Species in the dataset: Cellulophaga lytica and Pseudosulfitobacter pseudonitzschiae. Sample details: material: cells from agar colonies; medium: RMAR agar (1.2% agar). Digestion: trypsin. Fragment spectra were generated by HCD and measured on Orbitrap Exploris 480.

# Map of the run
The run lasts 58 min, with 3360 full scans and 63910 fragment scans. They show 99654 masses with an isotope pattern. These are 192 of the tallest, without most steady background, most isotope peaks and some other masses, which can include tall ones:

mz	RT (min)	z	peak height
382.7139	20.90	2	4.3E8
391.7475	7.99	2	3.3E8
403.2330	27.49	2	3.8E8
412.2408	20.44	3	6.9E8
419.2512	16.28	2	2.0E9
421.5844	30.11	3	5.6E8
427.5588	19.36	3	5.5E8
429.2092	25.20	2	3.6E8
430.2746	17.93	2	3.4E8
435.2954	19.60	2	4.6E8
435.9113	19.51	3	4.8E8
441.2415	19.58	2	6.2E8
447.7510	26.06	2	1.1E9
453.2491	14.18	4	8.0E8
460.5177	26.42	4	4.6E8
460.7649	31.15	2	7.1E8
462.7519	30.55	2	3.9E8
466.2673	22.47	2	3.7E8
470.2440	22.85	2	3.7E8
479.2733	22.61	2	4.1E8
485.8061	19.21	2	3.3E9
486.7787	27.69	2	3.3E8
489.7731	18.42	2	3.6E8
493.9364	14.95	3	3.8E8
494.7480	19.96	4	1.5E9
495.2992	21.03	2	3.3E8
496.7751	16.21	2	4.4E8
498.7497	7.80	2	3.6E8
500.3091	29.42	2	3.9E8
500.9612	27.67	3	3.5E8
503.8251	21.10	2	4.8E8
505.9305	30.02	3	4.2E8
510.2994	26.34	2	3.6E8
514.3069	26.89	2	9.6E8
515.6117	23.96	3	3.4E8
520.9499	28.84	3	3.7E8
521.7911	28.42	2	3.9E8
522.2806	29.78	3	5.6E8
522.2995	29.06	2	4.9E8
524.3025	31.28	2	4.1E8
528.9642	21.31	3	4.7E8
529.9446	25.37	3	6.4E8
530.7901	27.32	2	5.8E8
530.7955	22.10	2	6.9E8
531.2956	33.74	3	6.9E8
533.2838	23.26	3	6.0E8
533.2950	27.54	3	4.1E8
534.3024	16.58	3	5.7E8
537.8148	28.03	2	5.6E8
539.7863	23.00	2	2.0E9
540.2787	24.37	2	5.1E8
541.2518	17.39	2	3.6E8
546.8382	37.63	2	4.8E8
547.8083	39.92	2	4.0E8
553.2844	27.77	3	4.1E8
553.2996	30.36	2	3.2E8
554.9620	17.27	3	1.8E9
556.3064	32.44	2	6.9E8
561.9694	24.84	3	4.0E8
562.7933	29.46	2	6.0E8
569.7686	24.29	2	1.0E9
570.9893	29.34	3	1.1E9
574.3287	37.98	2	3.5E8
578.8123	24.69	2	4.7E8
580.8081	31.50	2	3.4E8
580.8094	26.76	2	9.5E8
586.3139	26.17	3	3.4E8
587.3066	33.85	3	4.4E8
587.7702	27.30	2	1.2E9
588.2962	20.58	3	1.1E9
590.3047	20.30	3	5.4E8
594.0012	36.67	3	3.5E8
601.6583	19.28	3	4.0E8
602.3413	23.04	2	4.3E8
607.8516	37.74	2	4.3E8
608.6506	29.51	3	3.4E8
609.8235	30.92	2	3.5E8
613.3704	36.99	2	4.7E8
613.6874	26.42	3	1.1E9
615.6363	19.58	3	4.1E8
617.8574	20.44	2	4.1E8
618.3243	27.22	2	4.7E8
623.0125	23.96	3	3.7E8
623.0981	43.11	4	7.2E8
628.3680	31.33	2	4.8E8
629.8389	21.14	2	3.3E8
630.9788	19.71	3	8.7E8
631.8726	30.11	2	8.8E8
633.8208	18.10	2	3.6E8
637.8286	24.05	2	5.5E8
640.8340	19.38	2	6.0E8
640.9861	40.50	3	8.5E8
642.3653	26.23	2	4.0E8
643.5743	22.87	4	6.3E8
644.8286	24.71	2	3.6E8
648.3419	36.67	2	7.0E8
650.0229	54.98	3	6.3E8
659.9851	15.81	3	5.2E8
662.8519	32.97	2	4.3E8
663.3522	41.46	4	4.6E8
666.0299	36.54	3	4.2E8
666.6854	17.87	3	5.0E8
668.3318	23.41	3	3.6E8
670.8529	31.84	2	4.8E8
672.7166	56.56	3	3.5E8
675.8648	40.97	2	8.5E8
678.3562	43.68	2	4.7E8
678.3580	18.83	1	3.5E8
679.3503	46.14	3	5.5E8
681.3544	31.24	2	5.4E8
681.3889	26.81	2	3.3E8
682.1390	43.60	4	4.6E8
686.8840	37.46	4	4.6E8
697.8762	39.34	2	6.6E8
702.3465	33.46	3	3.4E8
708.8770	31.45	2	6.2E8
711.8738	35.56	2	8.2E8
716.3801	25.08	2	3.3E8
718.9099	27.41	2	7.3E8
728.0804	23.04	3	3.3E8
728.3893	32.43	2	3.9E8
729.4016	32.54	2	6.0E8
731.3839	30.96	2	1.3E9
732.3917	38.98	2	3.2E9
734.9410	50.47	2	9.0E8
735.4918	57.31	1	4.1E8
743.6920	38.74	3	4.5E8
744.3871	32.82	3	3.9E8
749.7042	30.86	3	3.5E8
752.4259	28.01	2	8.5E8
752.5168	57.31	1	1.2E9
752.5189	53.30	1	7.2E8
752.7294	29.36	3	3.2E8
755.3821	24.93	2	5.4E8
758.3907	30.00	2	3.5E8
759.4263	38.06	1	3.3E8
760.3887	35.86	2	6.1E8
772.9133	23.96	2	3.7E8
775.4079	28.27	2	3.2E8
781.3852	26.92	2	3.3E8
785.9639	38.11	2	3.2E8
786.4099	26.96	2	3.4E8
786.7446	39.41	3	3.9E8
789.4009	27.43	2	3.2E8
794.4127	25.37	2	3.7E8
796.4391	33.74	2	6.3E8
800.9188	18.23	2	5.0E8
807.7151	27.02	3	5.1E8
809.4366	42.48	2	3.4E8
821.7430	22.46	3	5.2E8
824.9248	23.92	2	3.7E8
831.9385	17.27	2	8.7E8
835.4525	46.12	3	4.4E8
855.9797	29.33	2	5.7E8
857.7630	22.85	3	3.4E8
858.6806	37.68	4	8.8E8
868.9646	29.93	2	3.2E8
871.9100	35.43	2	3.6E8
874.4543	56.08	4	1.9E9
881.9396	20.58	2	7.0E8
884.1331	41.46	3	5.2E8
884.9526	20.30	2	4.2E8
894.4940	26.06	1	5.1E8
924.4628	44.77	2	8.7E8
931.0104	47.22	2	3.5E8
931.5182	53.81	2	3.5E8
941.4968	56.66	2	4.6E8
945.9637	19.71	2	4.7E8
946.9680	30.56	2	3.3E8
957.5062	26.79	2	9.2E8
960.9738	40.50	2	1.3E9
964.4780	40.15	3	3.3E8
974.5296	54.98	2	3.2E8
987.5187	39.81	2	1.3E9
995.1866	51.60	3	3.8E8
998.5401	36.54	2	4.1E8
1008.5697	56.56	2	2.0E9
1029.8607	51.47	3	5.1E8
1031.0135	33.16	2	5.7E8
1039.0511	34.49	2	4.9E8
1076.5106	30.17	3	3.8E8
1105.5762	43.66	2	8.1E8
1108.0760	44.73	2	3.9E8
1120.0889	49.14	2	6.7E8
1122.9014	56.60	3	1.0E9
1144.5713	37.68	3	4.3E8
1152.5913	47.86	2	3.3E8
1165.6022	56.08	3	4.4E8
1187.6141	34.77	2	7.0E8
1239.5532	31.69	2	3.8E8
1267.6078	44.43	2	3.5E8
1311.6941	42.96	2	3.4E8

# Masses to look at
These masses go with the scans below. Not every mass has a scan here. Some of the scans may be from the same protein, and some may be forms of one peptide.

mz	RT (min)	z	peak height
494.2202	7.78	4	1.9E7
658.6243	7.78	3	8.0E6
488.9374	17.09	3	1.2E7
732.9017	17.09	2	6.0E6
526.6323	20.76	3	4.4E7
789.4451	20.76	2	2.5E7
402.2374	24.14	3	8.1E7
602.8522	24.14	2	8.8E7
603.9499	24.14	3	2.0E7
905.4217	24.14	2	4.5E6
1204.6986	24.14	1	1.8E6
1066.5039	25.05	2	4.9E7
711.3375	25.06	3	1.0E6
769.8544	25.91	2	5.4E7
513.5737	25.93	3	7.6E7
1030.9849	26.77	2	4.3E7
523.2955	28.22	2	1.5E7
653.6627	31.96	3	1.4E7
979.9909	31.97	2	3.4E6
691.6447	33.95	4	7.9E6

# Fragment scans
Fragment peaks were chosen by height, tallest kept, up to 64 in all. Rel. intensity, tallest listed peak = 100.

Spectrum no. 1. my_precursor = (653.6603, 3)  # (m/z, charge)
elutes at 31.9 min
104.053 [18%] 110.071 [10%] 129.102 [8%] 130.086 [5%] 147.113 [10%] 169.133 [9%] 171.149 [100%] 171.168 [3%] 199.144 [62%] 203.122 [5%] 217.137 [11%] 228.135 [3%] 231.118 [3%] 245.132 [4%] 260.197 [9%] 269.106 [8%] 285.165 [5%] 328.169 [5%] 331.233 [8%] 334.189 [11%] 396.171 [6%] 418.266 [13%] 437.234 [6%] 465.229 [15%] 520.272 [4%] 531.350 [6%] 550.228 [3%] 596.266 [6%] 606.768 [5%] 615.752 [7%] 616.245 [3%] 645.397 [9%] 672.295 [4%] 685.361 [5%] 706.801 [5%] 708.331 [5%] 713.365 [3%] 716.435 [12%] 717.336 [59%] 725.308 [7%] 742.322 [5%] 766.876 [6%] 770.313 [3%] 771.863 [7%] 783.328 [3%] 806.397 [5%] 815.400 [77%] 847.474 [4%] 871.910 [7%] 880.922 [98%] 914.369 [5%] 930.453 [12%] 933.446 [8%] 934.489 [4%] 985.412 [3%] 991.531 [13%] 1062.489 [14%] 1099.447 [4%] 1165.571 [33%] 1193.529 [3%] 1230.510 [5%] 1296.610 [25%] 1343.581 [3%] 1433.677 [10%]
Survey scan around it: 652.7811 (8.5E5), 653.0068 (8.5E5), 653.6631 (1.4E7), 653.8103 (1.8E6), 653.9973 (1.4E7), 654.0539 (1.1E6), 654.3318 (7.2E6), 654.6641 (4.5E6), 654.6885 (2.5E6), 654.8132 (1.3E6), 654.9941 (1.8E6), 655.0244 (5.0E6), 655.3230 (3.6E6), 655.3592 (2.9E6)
Identified fragments: 171.149 a2+, 880.922 y16++, 815.400 y15++, 199.144 b2+, 717.336 y13++, 1165.571 y11+, 1296.610 y12+, 104.053 imm M, 465.229 int MPVH, 991.531 y10+, 418.266 y4+, 930.453 y17++, 716.435 y7+, 334.189 int PVH, 110.071 imm H, 147.113 y1+, 1433.677 y13+, 645.397 y6+, 260.197 y2+, 129.102 y1-H2O+, 331.233 y3+, 269.106 int HM, 871.910 y16-H2O++, 766.876 y14++, 531.350 y5+, 708.331 y13-H2O++, 328.169 int VMP, 806.397 y15-H2O++, 130.086 y1-NH3+, 203.122 int VM-CO, 847.474 y8+, 231.118 int VM, 228.135 int NL
First choice: VVMPVHMC[+71.0371]GSMANLSALK, 90%
From: Glutamine--scyllo-inositol transaminase (Celly_3038, F0RDB3)

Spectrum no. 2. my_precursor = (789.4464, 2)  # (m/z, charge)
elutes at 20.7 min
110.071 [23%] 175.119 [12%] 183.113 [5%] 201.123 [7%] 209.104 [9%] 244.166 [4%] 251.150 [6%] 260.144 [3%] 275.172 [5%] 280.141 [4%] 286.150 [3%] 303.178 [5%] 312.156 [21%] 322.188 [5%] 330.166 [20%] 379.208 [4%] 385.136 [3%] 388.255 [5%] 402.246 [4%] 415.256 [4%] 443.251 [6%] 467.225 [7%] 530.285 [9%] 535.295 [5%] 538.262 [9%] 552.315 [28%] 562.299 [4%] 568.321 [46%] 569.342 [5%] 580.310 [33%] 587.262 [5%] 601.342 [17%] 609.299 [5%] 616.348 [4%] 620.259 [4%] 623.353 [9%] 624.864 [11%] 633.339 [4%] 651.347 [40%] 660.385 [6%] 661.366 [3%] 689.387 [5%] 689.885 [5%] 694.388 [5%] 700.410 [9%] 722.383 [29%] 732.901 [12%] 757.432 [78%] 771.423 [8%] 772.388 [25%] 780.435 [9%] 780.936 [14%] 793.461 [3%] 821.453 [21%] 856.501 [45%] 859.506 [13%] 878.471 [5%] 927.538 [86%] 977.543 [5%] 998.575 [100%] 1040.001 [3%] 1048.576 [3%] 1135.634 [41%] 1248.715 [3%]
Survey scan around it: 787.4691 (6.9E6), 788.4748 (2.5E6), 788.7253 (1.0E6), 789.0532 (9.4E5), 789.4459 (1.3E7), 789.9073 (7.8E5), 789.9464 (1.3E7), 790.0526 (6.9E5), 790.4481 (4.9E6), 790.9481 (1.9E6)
Identified fragments: 998.575 y10+, 927.538 y9+, 757.432 y7+, 568.321 y11++, 856.501 y8+, 1135.634 y11+, 651.347 b6+, 580.310 b5+, 722.383 b7+, 552.315 a5+, 110.071 imm H, 312.156 b3-H2O+, 821.453 b8+, 330.166 b3+, 601.342 y5+, 780.936 precursor-NH3++, 732.901 y14++, 175.119 y1+, 624.864 y12++, 780.435 precursor-H2O++, 700.410 y6+, 623.353 a6+, 209.104 int HA, 201.123 b2+, 467.225 int SELH, 251.150 int LH, 443.251 b4+, 689.885 y13++ 13C, 977.543 b10+, 694.388 a7+, 303.178 y2+, 878.471 b9+, 689.387 y13++, 183.113 b2-H2O+, 322.188 int LHA, 402.246 y3+, 415.256 a4+, 562.299 b5-H2O+, 280.141 int HAA, 633.339 b6-H2O+, 379.208 int HAAV, 616.348 y12-NH3++, 286.150 y2-NH3+, 793.461 a8+, 1048.576 b11+, 1248.715 y12+
First choice: ISELHAAVGVAQVQR, 99%
From: Glutamine--scyllo-inositol transaminase (Celly_3038, F0RDB3)

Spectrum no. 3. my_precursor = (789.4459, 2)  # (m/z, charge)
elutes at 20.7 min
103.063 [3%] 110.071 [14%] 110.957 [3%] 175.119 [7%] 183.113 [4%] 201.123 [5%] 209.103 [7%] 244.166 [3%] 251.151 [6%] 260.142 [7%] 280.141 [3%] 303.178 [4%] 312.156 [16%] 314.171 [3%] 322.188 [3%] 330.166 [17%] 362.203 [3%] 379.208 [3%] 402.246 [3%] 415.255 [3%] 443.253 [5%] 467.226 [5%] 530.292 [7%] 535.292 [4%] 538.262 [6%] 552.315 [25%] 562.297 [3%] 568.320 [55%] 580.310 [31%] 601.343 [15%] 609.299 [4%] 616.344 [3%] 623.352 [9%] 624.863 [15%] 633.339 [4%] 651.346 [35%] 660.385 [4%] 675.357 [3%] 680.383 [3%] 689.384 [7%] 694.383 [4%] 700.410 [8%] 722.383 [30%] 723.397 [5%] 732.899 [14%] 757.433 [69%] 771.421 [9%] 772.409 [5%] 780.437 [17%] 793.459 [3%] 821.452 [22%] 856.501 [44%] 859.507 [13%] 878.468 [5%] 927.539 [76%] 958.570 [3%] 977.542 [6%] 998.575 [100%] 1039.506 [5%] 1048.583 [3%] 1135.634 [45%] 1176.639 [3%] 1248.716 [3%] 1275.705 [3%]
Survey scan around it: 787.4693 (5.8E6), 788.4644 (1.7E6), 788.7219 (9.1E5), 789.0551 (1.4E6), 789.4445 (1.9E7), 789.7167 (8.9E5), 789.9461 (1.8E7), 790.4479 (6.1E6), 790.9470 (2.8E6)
Same precursor as scan 2 and at about the same time. Recurring here: scan 2's y9+, y10+, y11+, y11++, y12+, y12++, y13++ and y14++.
Identified fragments: 998.575 y10+, 927.539 y9+, 757.433 y7+, 568.320 y11++, 1135.634 y11+, 856.501 y8+, 651.346 b6+, 580.310 b5+, 722.383 b7+, 552.315 a5+, 821.452 b8+, 330.166 b3+, 780.437 precursor-H2O++, 312.156 b3-H2O+, 601.343 y5+, 624.863 y12++, 110.071 imm H, 732.899 y14++, 623.352 a6+, 700.410 y6+, 209.103 int HA, 689.384 y13++, 175.119 y1+, 251.151 int LH, 977.542 b10+, 201.123 b2+, 443.253 b4+, 878.468 b9+, 467.226 int SELH, 303.178 y2+, 183.113 b2-H2O+, 633.339 b6-H2O+, 402.246 y3+, 562.297 b5-H2O+, 1176.639 b12+, 680.383 y13-H2O++, 1248.716 y12+, 280.141 int HAA, 322.188 int LHA, 1275.705 b13+, 616.344 y12-NH3++, 1048.583 b11+, 793.459 a8+, 415.255 a4+, 379.208 int HAAV
First choice: ISELHAAVGVAQVQR, 99%
From: Glutamine--scyllo-inositol transaminase (Celly_3038, F0RDB3)

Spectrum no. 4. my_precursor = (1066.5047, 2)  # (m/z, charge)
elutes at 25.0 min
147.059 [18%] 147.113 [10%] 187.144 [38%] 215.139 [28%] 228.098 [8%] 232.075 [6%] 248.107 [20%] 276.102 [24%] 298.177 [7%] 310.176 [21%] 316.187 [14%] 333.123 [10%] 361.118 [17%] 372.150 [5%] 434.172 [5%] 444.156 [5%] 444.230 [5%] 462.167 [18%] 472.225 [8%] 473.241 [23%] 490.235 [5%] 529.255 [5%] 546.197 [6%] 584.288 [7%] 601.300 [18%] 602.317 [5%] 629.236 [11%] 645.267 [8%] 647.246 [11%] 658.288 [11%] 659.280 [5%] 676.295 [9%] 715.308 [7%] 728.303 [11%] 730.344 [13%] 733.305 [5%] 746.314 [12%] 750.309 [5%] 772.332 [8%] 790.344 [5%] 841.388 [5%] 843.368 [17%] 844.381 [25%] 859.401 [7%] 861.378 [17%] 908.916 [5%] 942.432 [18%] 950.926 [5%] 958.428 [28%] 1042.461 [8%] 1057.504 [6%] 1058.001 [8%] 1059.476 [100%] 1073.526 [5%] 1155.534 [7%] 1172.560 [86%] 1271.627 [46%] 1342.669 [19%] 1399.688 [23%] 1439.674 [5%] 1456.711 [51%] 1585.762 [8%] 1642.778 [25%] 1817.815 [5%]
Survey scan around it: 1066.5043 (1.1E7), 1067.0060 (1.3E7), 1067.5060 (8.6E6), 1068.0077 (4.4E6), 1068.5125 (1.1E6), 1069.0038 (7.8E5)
Identified fragments: 1059.476 y8+, 1172.560 y9+, 1456.711 y13+, 1271.627 y10+, 187.144 a2+, 958.428 y7+, 215.139 b2+, 844.381 y6+, 1642.778 y15+, 276.102 int TC[+71.0371], 1399.688 y12+, 473.241 y3+, 310.176 y2+, 248.107 int TC[+71.0371]-CO, 1342.669 y11+, 462.167 int TC[+71.0371]GE, 942.432 b10-H2O+, 601.300 y4+, 361.118 int C[+71.0371]GE, 861.378 b9+, 843.368 b9-H2O+, 316.187 b3+, 730.344 y5+, 658.288 b6-H2O+, 333.123 int TC[+71.0371]G, 147.113 y1+, 676.295 b6+, 1042.461 y8-NH3+, 1058.001 precursor-NH3++, 1585.762 y14+, 472.225 b4-H2O+, 772.332 b8-H2O+, 1155.534 y9-NH3+, 715.308 b7-H2O+, 298.177 b3-H2O+, 232.075 int C[+71.0371]G, 1057.504 precursor-H2O++, 950.926 y17-NH3++, 790.344 b8+, 1073.526 b11+, 490.235 b4+, 1439.674 y13-NH3+, 372.150 int NEQ, 908.916 y16++
First choice: TITC[+71.0371]GEGGAVITNNEQYYK, 90%
From: Glutamine--scyllo-inositol transaminase (Celly_3038, F0RDB3)

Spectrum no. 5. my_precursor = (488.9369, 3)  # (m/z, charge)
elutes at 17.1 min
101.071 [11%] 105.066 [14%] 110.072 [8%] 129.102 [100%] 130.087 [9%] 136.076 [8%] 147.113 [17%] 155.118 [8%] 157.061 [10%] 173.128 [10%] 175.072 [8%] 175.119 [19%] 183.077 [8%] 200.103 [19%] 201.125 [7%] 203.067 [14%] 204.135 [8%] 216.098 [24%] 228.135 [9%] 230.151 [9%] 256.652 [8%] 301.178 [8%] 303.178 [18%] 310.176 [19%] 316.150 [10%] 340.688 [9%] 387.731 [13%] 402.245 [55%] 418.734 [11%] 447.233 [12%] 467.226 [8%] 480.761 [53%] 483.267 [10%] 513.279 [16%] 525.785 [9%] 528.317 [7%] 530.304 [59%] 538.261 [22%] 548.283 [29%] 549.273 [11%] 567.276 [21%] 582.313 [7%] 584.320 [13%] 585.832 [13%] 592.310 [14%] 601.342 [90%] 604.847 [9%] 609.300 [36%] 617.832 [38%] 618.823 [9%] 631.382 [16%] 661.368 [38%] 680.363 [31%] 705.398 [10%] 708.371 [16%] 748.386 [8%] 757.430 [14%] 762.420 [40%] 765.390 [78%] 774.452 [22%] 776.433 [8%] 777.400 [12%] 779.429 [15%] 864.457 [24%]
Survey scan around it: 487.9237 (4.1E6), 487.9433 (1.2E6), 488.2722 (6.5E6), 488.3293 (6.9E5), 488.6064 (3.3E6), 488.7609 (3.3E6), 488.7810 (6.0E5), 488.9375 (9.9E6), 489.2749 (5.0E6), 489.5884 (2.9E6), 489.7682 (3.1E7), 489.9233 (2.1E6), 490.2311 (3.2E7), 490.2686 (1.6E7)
Against scan 3, the neutral mass is about 113.09 Da lighter. Recurring here: scan 3's y1+, y2+, y3+, y5+ and y7+. Shifted by that mass: scan 3's b5+ to 467.226 (b4+ here), b6+ to 538.261 (b5+ here), b7+ to 609.300 (b6+ here), b8+ to 708.371 (b7+ here), b9+ to 765.390 (b8+ here).
Identified fragments: 601.342 y5+, 765.390 b8+, 530.304 y4+, 402.245 y3+, 609.300 b6+, 864.457 b9+, 538.261 b5+, 175.119 y1+, 303.178 y2+, 708.371 b7+, 513.279 y4-NH3+, 757.430 y7+, 584.320 y5-NH3+, 101.071 imm Q, 228.135 int AVG, 467.226 b4+, 110.072 imm H, 301.178 y5++
First choice: SELHAAVGVAQVQR, 99%
From: Glutamine--scyllo-inositol transaminase (Celly_3038, F0RDB3)

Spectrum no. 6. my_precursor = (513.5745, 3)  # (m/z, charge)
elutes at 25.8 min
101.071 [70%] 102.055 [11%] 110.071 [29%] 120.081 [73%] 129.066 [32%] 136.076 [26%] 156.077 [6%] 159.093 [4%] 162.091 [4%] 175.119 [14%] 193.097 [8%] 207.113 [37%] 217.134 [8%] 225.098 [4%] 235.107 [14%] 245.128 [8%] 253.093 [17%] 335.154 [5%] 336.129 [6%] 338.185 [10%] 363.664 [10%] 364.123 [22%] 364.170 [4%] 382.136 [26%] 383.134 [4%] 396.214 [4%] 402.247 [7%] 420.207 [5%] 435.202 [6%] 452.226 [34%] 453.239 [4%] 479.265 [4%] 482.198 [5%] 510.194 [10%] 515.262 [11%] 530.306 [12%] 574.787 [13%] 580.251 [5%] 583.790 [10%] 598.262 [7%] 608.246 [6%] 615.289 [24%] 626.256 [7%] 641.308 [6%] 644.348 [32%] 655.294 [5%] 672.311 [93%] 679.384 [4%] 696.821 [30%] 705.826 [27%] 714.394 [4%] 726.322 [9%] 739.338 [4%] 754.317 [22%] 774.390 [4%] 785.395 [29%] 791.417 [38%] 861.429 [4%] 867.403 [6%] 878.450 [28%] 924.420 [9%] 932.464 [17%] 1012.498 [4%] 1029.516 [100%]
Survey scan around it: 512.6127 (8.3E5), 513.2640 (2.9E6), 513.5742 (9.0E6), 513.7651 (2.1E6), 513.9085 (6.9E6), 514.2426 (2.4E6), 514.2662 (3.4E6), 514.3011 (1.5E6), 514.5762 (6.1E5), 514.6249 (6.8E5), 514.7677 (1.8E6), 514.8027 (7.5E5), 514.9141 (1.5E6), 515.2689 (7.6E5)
Identified fragments: 1029.516 y8+, 672.311 y5+, 120.081 imm F, 101.071 a2+, 452.226 y3+, 129.066 b2+, 696.821 y11-H2O++, 110.071 imm H, 785.395 y6+, 705.826 y11++, 382.136 int EDH, 136.076 imm Y, 615.289 y4+, 364.123 int EDH-H2O, 754.317 b7+, 932.464 y7+, 253.093 int DH, 175.119 y1+, 102.055 imm E, 515.262 y8++, 583.790 y9++, 338.185 y2+, 510.194 b5+, 726.322 a7+, 924.420 b9+, 245.128 int PF, 217.134 int PF-CO, 598.262 y4-NH3+, 641.308 y10++, 867.403 b8+, 435.202 y3-NH3+, 482.198 a5+, 225.098 int DH-CO, 1012.498 y8-NH3+
First choice: GAEDHPFLGYNYR, 99%
From: Glutamine--scyllo-inositol transaminase (Celly_3038, F0RDB3)

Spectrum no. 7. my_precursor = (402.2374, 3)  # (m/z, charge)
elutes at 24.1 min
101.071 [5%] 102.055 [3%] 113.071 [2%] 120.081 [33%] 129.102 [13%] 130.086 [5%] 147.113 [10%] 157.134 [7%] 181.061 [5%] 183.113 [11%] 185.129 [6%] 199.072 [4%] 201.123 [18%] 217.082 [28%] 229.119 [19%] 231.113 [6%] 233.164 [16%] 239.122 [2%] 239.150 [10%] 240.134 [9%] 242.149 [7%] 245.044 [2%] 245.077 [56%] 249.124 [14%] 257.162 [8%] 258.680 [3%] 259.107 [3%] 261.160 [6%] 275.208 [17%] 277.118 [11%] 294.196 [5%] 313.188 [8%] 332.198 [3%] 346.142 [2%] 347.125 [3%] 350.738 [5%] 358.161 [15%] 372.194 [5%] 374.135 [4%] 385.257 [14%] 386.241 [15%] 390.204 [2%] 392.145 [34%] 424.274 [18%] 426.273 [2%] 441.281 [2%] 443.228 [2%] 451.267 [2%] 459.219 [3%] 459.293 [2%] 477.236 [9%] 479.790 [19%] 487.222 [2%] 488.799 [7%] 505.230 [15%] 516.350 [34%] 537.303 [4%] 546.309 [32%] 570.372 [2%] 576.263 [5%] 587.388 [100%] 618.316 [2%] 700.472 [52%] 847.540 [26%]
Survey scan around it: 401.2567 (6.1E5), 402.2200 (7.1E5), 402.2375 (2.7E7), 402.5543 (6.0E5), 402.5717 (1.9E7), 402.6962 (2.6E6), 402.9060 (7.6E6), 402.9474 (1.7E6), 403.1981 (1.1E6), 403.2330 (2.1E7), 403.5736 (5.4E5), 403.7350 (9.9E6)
Identified fragments: 587.388 y5+, 245.077 int DE, 700.472 y6+, 392.145 int DEF, 516.350 y4+, 120.081 imm F, 546.309 y9++, 217.082 int DE-CO, 847.540 y7+, 229.119 b2+, 479.790 y8-H2O++, 424.274 y7++, 201.123 a2+, 275.208 y2+, 233.164 int FI-CO, 505.230 b4+, 358.161 b3+, 386.241 y3-NH3+, 249.124 int EF-CO, 385.257 y3-H2O+, 129.102 y1-H2O+, 277.118 int EF, 147.113 y1+, 477.236 a4+, 313.188 int AIQ, 257.162 int QK, 488.799 y8++, 157.134 int IA-CO, 242.149 int IQ, 261.160 int FI, 185.129 int IA, 350.738 y6++, 372.194 int EFI-H2O, 294.196 y5++, 101.071 imm Q, 130.086 y1-NH3+, 374.135 int DEF-H2O, 537.303 y9-H2O++, 102.055 imm E, 258.680 y4++, 332.198 int FIA, 259.107 int EF-H2O, 390.204 int EFI, 441.281 int AIQK, 618.316 b5+, 487.222 b4-H2O+, 426.273 int IAIQ
First choice: LDEFIAIQKK, 99%
From: Glutamine--scyllo-inositol transaminase (Celly_3038, F0RDB3)

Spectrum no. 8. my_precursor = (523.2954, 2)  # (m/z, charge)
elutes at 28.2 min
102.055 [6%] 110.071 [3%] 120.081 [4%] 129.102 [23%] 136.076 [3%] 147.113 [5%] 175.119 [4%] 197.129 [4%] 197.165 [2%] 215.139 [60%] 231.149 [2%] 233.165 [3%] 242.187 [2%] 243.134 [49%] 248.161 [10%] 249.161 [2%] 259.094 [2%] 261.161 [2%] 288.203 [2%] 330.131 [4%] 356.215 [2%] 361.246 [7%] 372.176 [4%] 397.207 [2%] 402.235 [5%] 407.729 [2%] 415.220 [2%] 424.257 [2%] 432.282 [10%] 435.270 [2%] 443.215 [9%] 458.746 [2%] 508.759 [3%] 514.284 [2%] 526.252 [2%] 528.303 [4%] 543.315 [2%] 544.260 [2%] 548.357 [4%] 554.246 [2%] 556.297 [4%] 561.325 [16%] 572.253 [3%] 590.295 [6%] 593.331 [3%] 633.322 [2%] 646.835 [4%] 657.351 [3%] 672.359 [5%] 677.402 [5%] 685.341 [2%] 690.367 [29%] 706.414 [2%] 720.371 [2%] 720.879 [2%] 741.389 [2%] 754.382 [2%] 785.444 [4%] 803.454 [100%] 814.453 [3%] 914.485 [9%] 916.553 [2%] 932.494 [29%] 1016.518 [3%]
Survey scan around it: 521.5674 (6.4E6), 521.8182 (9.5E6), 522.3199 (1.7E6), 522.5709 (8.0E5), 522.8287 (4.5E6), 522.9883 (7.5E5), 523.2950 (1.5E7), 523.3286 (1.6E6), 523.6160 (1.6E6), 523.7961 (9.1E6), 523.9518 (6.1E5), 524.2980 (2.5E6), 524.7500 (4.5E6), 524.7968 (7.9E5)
Identified fragments: 803.454 y7+, 215.139 a2+, 243.134 b2+, 690.367 y6+, 932.494 y8+, 129.102 y1-H2O+, 561.325 y5+, 248.161 y2+, 432.282 y4+, 443.215 int LEEA, 914.485 y8-H2O+, 361.246 y3+, 102.055 imm E, 672.359 y6-H2O+, 147.113 y1+, 330.131 int EEA, 785.444 y7-H2O+, 372.176 int ELE, 657.351 a6+, 356.215 b3+, 543.315 y5-H2O+, 514.284 precursor-H2O++, 415.220 int EALT, 685.341 b6+, 259.094 int EE
First choice: LELEEALTK, 99%
From: Glutamine--scyllo-inositol transaminase (Celly_3038, F0RDB3)

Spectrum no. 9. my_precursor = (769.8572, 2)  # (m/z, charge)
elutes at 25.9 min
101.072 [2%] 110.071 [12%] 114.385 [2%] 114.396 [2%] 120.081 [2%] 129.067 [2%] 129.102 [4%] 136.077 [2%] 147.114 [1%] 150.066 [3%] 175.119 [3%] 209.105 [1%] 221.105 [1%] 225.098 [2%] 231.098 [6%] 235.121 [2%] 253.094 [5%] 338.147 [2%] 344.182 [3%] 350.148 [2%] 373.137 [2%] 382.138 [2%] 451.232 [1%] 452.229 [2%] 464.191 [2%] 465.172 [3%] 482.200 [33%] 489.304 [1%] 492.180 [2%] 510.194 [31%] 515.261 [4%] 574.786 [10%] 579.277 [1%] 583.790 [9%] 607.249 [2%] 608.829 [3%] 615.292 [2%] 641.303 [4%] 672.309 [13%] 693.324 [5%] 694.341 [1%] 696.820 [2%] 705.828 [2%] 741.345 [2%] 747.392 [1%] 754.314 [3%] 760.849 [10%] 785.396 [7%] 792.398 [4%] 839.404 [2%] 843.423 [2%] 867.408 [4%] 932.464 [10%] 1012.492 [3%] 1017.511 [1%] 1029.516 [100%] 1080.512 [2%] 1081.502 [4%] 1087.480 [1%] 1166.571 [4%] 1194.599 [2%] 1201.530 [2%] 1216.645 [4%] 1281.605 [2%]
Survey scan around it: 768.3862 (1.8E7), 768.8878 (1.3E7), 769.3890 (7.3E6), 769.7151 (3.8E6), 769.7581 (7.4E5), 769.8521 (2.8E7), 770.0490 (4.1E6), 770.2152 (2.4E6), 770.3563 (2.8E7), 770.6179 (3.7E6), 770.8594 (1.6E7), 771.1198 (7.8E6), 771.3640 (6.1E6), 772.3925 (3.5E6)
Same neutral mass as scan 6, in a different charge state and at about the same time. Shared peaks include scan 6's y5+, y6+, y7+, y8+, y8++, y9++, y10++ and y11++.
Identified fragments: 1029.516 y8+, 482.200 a5+, 510.194 b5+, 672.309 y5+, 110.071 imm H, 760.849 precursor-H2O++, 932.464 y7+, 583.790 y9++, 785.396 y6+, 253.094 int DH, 641.303 y10++, 515.261 y8++, 1166.571 y9+, 867.408 b8+, 754.314 b7+, 1012.492 y8-NH3+, 175.119 y1+, 615.292 y4+, 492.180 b5-H2O+, 225.098 int DH-CO, 120.081 imm F, 607.249 b6+, 101.072 a2+, 705.828 y11++, 452.229 y3+, 382.138 int EDH, 373.137 b4+, 741.345 y12++, 136.077 imm Y, 1201.530 b11+, 350.148 int DHP, 129.067 b2+, 1281.605 y10+, 839.404 a8+, 696.820 y11-H2O++, 235.121 int HP, 1087.480 b10+
First choice: GAEDHPFLGYNYR, 99%
From: Glutamine--scyllo-inositol transaminase (Celly_3038, F0RDB3)

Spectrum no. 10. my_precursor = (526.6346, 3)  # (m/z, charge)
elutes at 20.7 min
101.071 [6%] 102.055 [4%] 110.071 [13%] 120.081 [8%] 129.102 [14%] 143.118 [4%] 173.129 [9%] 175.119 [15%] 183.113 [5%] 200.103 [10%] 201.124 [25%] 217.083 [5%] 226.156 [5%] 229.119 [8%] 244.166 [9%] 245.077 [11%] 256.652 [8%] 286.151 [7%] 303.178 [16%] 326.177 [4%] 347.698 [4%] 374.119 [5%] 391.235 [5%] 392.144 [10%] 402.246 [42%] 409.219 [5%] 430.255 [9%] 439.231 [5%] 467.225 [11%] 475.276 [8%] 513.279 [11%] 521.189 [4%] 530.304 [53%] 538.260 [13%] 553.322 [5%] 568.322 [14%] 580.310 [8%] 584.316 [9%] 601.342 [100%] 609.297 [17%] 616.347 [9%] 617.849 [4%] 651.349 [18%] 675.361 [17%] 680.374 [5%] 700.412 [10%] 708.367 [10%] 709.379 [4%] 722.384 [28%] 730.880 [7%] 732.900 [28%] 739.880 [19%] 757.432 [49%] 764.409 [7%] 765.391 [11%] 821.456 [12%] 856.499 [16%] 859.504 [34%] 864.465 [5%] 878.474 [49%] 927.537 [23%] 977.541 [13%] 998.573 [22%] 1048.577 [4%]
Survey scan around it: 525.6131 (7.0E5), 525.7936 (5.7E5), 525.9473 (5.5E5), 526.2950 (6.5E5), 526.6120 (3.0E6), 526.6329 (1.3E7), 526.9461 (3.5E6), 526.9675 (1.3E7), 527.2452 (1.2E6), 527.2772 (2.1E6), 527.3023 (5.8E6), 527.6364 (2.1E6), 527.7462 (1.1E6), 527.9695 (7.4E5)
The same neutral mass as scan 2, at another charge and at about the same time. Shared peaks include that scan's y5+, y6+, y7+, y8+, y9+, y10+, y11++ and y14++.
Identified fragments: 601.342 y5+, 530.304 y4+, 878.474 b9+, 757.432 y7+, 402.246 y3+, 722.384 b7+, 732.900 y14++, 201.124 b2+, 927.537 y9+, 998.573 y10+, 651.349 b6+, 303.178 y2+, 856.499 y8+, 175.119 y1+, 568.322 y11++, 977.541 b10+, 110.071 imm H, 821.456 b8+, 467.225 int SELH, 513.279 y4-NH3+, 700.412 y6+, 200.103 int AQ, 584.316 y5-NH3+, 616.347 y12-NH3++, 173.129 a2+, 580.310 b5+, 286.151 y2-NH3+, 101.071 imm Q, 680.374 y13-H2O++, 183.113 b2-H2O+, 217.083 int SE, 1048.577 b11+, 102.055 imm E, 326.177 b6++
First choice: ISELHAAVGVAQVQR, 90%
From: Glutamine--scyllo-inositol transaminase (Celly_3038, F0RDB3)

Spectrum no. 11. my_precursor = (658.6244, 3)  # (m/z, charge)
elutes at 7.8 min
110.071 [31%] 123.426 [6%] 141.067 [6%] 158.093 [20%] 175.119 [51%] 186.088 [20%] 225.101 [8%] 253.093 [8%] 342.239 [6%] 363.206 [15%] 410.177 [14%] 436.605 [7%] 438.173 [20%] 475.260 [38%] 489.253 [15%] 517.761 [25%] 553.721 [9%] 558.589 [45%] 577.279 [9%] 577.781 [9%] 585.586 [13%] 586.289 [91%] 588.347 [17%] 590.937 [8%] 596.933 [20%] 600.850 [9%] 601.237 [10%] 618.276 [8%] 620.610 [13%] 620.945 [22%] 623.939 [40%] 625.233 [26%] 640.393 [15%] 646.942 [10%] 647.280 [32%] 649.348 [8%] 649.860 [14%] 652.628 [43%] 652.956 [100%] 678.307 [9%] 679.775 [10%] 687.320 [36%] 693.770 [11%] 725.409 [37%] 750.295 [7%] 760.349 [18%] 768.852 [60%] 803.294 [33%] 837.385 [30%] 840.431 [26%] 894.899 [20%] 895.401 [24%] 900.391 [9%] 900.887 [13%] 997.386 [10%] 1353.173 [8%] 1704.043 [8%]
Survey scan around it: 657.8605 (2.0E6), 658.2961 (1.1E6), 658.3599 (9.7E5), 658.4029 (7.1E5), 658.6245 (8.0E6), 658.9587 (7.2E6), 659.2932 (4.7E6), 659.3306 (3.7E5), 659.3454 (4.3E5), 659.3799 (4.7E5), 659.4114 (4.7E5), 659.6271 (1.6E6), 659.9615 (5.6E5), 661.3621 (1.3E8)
Identified fragments: 652.956 precursor-NH3+++, 586.289 y10++, 768.852 y13++, 175.119 y1+, 558.589 y14+++, 652.628 precursor-H2O+++, 475.260 y4+, 725.409 y6+, 687.320 y12++, 803.294 b7+, 110.071 imm H, 837.385 y14++, 840.431 y7+, 625.233 b11++, 517.761 y9++, 895.401 y15++ 13C, 620.945 y16+++ 13C, 438.173 b4+, 158.093 a2+, 894.899 y15++, 186.088 b2+, 596.933 y15+++, 760.349 y13-NH3++, 588.347 y5+, 363.206 y6++, 489.253 y8++, 410.177 a4+, 620.610 y16+++, 900.887 b16++ 13C, 693.770 b12++, 997.386 b9+, 601.237 b5+, 900.391 b16++, 678.307 y12-H2O++, 577.781 y10-NH3++, 577.279 y10-H2O++, 253.093 int DH, 225.101 int DH-CO, 750.295 b13++
First choice: NADHYSDHGHDHIGKDR, 99%
From: Glutamine--scyllo-inositol transaminase (Celly_3038, F0RDB3)

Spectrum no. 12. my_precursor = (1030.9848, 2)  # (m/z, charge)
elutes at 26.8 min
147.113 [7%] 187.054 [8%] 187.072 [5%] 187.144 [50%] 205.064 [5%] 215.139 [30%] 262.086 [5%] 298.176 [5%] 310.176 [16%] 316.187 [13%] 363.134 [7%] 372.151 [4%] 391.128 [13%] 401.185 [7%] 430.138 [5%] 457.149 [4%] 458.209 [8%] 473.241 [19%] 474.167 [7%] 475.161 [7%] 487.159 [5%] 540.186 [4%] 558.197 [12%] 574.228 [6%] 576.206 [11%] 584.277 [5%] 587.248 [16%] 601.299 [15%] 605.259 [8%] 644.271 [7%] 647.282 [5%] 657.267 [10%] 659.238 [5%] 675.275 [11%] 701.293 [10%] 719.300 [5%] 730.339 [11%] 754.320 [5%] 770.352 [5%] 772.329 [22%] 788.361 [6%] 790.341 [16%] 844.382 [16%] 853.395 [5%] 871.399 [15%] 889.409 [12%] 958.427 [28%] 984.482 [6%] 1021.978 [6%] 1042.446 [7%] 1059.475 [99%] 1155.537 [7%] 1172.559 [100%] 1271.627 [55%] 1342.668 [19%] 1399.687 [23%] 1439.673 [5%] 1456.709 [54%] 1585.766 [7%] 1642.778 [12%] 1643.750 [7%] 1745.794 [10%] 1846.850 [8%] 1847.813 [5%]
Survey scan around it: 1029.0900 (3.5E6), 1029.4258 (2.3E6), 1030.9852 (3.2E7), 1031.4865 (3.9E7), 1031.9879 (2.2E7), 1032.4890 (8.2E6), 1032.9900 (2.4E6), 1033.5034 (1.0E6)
Against scan 4, this peptide measures about 71.04 Da lighter. The peaks in common include that scan's y7+, y8+, y9+, y10+, y11+, y12+, y13+ and y15+. Moved by the same mass: scan 4's b6+ to 605.259, b8+ to 719.300, b9+ to 790.341.
Identified fragments: 1172.559 y9+, 1059.475 y8+, 1271.627 y10+, 1456.709 y13+, 187.144 a2+, 215.139 b2+, 958.427 y7+, 1399.687 y12+, 772.329 b9-H2O+, 1342.668 y11+, 473.241 y3+, 310.176 y2+, 790.341 b9+, 844.382 y6+, 587.248 b6-H2O+, 871.399 b10-H2O+, 601.299 y4+, 316.187 b3+, 391.128 int TCGE, 1642.778 y15+, 889.409 b10+, 730.339 y5+, 1745.794 y16+, 701.293 b8-H2O+, 458.209 b5-H2O+, 187.054 int TC-H2O, 605.259 b6+, 644.271 b7-H2O+, 147.113 y1+, 1155.537 y9-NH3+, 401.185 b4-H2O+, 1042.446 y8-NH3+, 984.482 b11-H2O+, 1021.978 precursor-H2O++, 1439.673 y13-NH3+, 719.300 b8+, 205.064 int TC, 584.277 y4-NH3+, 187.072 int GE, 298.176 b3-H2O+, 262.086 int TCG, 372.151 int NEQ
First choice: TITCGEGGAVITNNEQYYK, 90%
From: Glutamine--scyllo-inositol transaminase (Celly_3038, F0RDB3)

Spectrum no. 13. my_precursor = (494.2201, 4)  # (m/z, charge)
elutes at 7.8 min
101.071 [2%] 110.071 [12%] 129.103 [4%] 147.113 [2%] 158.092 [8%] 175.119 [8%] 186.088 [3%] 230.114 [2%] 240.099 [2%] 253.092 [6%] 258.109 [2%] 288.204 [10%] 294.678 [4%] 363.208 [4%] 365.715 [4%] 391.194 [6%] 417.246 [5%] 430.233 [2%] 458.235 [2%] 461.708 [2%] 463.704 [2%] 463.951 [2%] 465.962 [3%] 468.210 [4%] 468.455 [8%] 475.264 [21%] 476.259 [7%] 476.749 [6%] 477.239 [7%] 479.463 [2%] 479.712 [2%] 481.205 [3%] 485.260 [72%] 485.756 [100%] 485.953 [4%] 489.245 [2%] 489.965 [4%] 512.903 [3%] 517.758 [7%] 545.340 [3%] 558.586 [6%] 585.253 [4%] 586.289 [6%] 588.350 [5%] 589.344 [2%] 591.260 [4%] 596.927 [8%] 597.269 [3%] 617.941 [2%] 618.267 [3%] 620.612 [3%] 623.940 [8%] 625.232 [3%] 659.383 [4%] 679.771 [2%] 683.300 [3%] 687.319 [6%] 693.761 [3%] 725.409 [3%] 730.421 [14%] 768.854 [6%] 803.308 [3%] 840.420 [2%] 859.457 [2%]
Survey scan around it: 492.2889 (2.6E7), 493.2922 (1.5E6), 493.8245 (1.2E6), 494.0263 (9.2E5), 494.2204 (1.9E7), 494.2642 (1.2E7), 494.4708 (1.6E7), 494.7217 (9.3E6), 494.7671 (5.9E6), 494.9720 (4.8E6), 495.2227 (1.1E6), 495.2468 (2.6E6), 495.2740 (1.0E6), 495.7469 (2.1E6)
The same neutral mass as scan 11, in a different charge state and at about the same time. Recurring here: that scan's y8++, y9++, y10++, y12++, y13++, y14+++, y15+++ and y16+++.
Identified fragments: 475.264 y4+, 110.071 imm H, 596.927 y15+++, 175.119 y1+, 158.092 a2+, 517.758 y9++, 586.289 y10++, 391.194 y10+++, 558.586 y14+++, 768.854 y13++, 687.319 y12++, 588.350 y5+, 363.208 y6++, 294.678 y5++, 489.965 precursor-NH3++++, 725.409 y6+, 620.612 y16+++, 512.903 y13+++, 803.308 b7+, 693.761 b12++, 186.088 b2+, 625.232 b11++, 489.245 y8++, 458.235 y4-NH3+, 840.420 y7+
First choice: NADHYSDHGHDHIGKDR, 99%
From: Glutamine--scyllo-inositol transaminase (Celly_3038, F0RDB3)

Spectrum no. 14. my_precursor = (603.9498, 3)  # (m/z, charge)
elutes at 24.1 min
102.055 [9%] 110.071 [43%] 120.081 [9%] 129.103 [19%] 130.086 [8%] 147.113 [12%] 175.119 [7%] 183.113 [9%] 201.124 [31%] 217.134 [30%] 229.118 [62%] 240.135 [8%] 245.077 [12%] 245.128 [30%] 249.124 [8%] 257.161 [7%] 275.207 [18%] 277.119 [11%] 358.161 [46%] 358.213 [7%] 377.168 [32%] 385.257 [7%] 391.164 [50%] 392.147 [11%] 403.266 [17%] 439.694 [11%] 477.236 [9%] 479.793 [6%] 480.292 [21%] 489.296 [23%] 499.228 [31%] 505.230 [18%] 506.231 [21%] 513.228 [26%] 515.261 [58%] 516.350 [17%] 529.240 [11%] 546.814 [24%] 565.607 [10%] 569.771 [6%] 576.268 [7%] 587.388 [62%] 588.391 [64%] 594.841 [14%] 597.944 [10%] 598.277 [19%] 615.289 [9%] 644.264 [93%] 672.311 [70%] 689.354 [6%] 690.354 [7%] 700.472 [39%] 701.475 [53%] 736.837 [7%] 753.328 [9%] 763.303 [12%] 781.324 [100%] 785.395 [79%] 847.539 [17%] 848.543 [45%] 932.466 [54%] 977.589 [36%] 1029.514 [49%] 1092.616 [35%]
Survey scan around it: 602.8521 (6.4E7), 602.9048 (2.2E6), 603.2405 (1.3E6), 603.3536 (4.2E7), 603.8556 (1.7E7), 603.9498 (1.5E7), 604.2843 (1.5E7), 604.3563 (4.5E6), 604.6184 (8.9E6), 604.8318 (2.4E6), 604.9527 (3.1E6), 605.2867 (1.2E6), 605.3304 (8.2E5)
Compared with scan 6, this peptide measures about 271.13 Da heavier. The peaks in common include scan 6's y1+, y4+, y5+, y6+, y7+, y8+ and y8++. Shifted by that mass: that scan's b5+ to 781.324 (b7+ here).
Identified fragments: 781.324 b7+, 644.264 b6+, 785.395 y6+, 672.311 y5+, 515.261 y8++, 932.466 y7+, 391.164 b7++, 1029.514 y8+, 110.071 imm H, 217.134 int PF-CO, 245.128 int PF, 513.228 b9++, 598.277 b11++, 245.077 int ED, 763.303 b7-H2O+, 439.694 b8++, 529.240 b5+, 565.607 y14+++, 597.944 precursor-H2O+++, 120.081 imm F, 102.055 imm E, 753.328 a7+, 615.289 y4+, 175.119 y1+, 736.837 b13++, 358.213 int PFL, 569.771 b10++
First choice: DRGAEDHPFLGYNYR, 99%
From: Glutamine--scyllo-inositol transaminase (Celly_3038, F0RDB3)
Probable second peptide in the scan: LDEFIAIQKK (2+), giving 147.113 y1+, 229.118 b2+, 275.207 y2+, 358.161 b3+, 403.266 y3+, 505.230 b4+, 516.350 y4+, 587.388 y5+, 689.354 b6+, 700.472 y6+, 847.539 y7+

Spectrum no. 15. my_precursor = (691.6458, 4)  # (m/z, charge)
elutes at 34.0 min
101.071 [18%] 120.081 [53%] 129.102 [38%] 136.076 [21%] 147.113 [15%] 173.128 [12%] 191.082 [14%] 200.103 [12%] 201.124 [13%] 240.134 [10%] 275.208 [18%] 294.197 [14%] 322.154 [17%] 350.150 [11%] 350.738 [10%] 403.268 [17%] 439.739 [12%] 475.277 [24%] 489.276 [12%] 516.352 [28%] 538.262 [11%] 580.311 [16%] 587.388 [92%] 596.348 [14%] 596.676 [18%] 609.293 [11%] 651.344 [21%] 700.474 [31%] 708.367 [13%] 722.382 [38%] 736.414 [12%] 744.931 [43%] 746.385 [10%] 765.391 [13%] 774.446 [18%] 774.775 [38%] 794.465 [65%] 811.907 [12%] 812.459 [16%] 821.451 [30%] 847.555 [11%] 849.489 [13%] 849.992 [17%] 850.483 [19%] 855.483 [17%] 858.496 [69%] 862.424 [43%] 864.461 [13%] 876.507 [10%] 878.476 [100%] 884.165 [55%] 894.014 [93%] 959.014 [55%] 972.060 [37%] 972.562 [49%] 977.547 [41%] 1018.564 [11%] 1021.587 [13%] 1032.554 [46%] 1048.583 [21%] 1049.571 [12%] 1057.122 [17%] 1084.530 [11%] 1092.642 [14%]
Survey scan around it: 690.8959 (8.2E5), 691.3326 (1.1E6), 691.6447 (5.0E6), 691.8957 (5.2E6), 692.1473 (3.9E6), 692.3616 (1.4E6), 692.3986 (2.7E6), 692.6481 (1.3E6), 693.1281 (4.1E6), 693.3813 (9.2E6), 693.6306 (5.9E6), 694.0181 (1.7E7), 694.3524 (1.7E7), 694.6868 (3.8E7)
Relative to scan 10, this peptide measures about 1185.67 Da heavier. Shared peaks include scan 10's b2+, b5+, b6+, b7+, b8+, b9+, b10+ and b11+.
Identified fragments: 878.476 b9+, 894.014 y15++, 587.388 y5+, 858.496 y14++, 794.465 y13++, 959.014 b18++, 884.165 y24+++, 120.081 imm F, 972.562 y17++ 13C, 1032.554 b19++, 744.931 y12++, 977.547 b10+, 774.775 y21+++ 13C, 129.102 y1-H2O+, 722.382 b7+, 972.060 y17++, 700.474 y6+, 821.451 b8+, 516.352 y4+, 651.344 b6+, 1048.583 b11+, 850.483 a9+, 275.208 y2+, 774.446 y21+++, 101.071 imm Q, 1057.122 y19++, 403.268 y3+, 849.992 y14-NH3++, 580.311 b5+, 147.113 y1+, 1092.642 y20++, 294.197 y5++, 596.348 y15+++, 1021.587 y18++, 201.124 b2+, 849.489 y14-H2O++, 439.739 b9++, 736.414 y12-NH3++, 173.128 a2+, 200.103 int AQ, 489.276 b10++, 350.738 y6++
First choice: ISELHAAVGVAQVQRLDEFIAIQKK, 99%
From: Glutamine--scyllo-inositol transaminase (Celly_3038, F0RDB3)

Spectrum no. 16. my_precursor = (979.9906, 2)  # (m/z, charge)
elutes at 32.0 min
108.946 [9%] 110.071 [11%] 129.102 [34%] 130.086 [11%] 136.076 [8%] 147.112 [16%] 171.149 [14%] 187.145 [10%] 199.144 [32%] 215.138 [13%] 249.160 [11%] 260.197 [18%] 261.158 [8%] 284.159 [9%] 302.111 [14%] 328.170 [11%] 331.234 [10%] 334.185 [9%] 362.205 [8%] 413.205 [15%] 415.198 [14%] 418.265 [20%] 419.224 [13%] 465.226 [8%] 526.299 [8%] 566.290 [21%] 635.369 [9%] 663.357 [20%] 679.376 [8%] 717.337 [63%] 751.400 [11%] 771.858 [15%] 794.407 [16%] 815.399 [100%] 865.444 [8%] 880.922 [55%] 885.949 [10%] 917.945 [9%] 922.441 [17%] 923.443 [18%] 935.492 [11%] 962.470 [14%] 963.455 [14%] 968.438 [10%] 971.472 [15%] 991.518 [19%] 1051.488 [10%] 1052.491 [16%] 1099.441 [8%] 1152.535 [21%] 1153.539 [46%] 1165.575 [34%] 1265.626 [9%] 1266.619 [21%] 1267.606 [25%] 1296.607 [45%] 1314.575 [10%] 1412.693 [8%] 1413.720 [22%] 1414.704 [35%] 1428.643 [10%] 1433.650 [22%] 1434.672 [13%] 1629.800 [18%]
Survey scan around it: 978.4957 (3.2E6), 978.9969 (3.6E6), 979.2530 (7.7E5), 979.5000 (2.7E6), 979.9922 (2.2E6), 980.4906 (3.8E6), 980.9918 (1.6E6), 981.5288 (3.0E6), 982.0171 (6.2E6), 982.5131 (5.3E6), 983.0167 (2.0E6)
Same neutral mass as scan 1, at another charge and at about the same time. The peaks in common include that scan's y4+, y10+, y11+, y12+, y13+, y13++, y15++ and y16++.
Identified fragments: 815.399 y15++, 717.337 y13++, 880.922 y16++, 1296.607 y12+, 1165.575 y11+, 129.102 y1-H2O+, 199.144 b2+, 1433.650 y13+, 418.265 y4+, 663.357 b6+, 991.518 y10+, 260.197 y2+, 1629.800 y15+, 794.407 b7+, 147.112 y1+, 971.472 precursor-NH3++, 171.149 a2+, 110.071 imm H, 130.086 y1-NH3+, 328.170 int VMP, 1428.643 b13+, 331.234 y3+, 1314.575 b12+, 968.438 b8+, 635.369 a6+, 334.185 int PVH, 465.226 int MPVH, 526.299 b5+
First choice: VVMPVHMC[+71.0371]GSMANLSALK, 90%
From: Glutamine--scyllo-inositol transaminase (Celly_3038, F0RDB3)
Probable second peptide in the scan: LESTLFITEGDSASGSITK (2+), giving 922.441 y10+, 1051.488 y11+, 1152.535 y12+, 1265.626 y13+, 1412.693 y14+

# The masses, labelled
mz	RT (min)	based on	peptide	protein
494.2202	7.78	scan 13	NADHYSDHGHDHIGKDR	Glutamine--scyllo-inositol transaminase (F0RDB3)
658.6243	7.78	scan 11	NADHYSDHGHDHIGKDR	Glutamine--scyllo-inositol transaminase (F0RDB3)
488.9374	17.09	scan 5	SELHAAVGVAQVQR	Glutamine--scyllo-inositol transaminase (F0RDB3)
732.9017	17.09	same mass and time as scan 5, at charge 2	SELHAAVGVAQVQR	Glutamine--scyllo-inositol transaminase (F0RDB3)
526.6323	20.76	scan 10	ISELHAAVGVAQVQR	Glutamine--scyllo-inositol transaminase (F0RDB3)
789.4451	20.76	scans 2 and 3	ISELHAAVGVAQVQR	Glutamine--scyllo-inositol transaminase (F0RDB3)
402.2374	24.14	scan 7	LDEFIAIQKK	Glutamine--scyllo-inositol transaminase (F0RDB3)
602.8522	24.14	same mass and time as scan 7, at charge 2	LDEFIAIQKK	Glutamine--scyllo-inositol transaminase (F0RDB3)
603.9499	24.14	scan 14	DRGAEDHPFLGYNYR	Glutamine--scyllo-inositol transaminase (F0RDB3)
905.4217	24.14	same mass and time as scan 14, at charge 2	DRGAEDHPFLGYNYR	Glutamine--scyllo-inositol transaminase (F0RDB3)
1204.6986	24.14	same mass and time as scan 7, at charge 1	LDEFIAIQKK	Glutamine--scyllo-inositol transaminase (F0RDB3)
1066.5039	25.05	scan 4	TITC[+71.0371]GEGGAVITNNEQYYK	Glutamine--scyllo-inositol transaminase (F0RDB3)
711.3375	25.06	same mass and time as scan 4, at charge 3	TITC[+71.0371]GEGGAVITNNEQYYK	Glutamine--scyllo-inositol transaminase (F0RDB3)
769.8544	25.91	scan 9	GAEDHPFLGYNYR	Glutamine--scyllo-inositol transaminase (F0RDB3)
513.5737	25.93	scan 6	GAEDHPFLGYNYR	Glutamine--scyllo-inositol transaminase (F0RDB3)
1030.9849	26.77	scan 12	TITCGEGGAVITNNEQYYK	Glutamine--scyllo-inositol transaminase (F0RDB3)
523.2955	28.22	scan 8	LELEEALTK	Glutamine--scyllo-inositol transaminase (F0RDB3)
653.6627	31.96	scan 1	VVMPVHMC[+71.0371]GSMANLSALK	Glutamine--scyllo-inositol transaminase (F0RDB3)
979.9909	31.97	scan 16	VVMPVHMC[+71.0371]GSMANLSALK	Glutamine--scyllo-inositol transaminase (F0RDB3)
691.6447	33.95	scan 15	ISELHAAVGVAQVQRLDEFIAIQKK	Glutamine--scyllo-inositol transaminase (F0RDB3)

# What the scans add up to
- Scans 1, 2, 3, 4, 5, 6, 7, 8, 9, 10, 11, 12, 13, 14, 15 and 16: 10 peptides of Glutamine--scyllo-inositol transaminase (Celly_3038, F0RDB3). These scans cover residues 40-48, 127-144 and 187-260 of its 397 residues.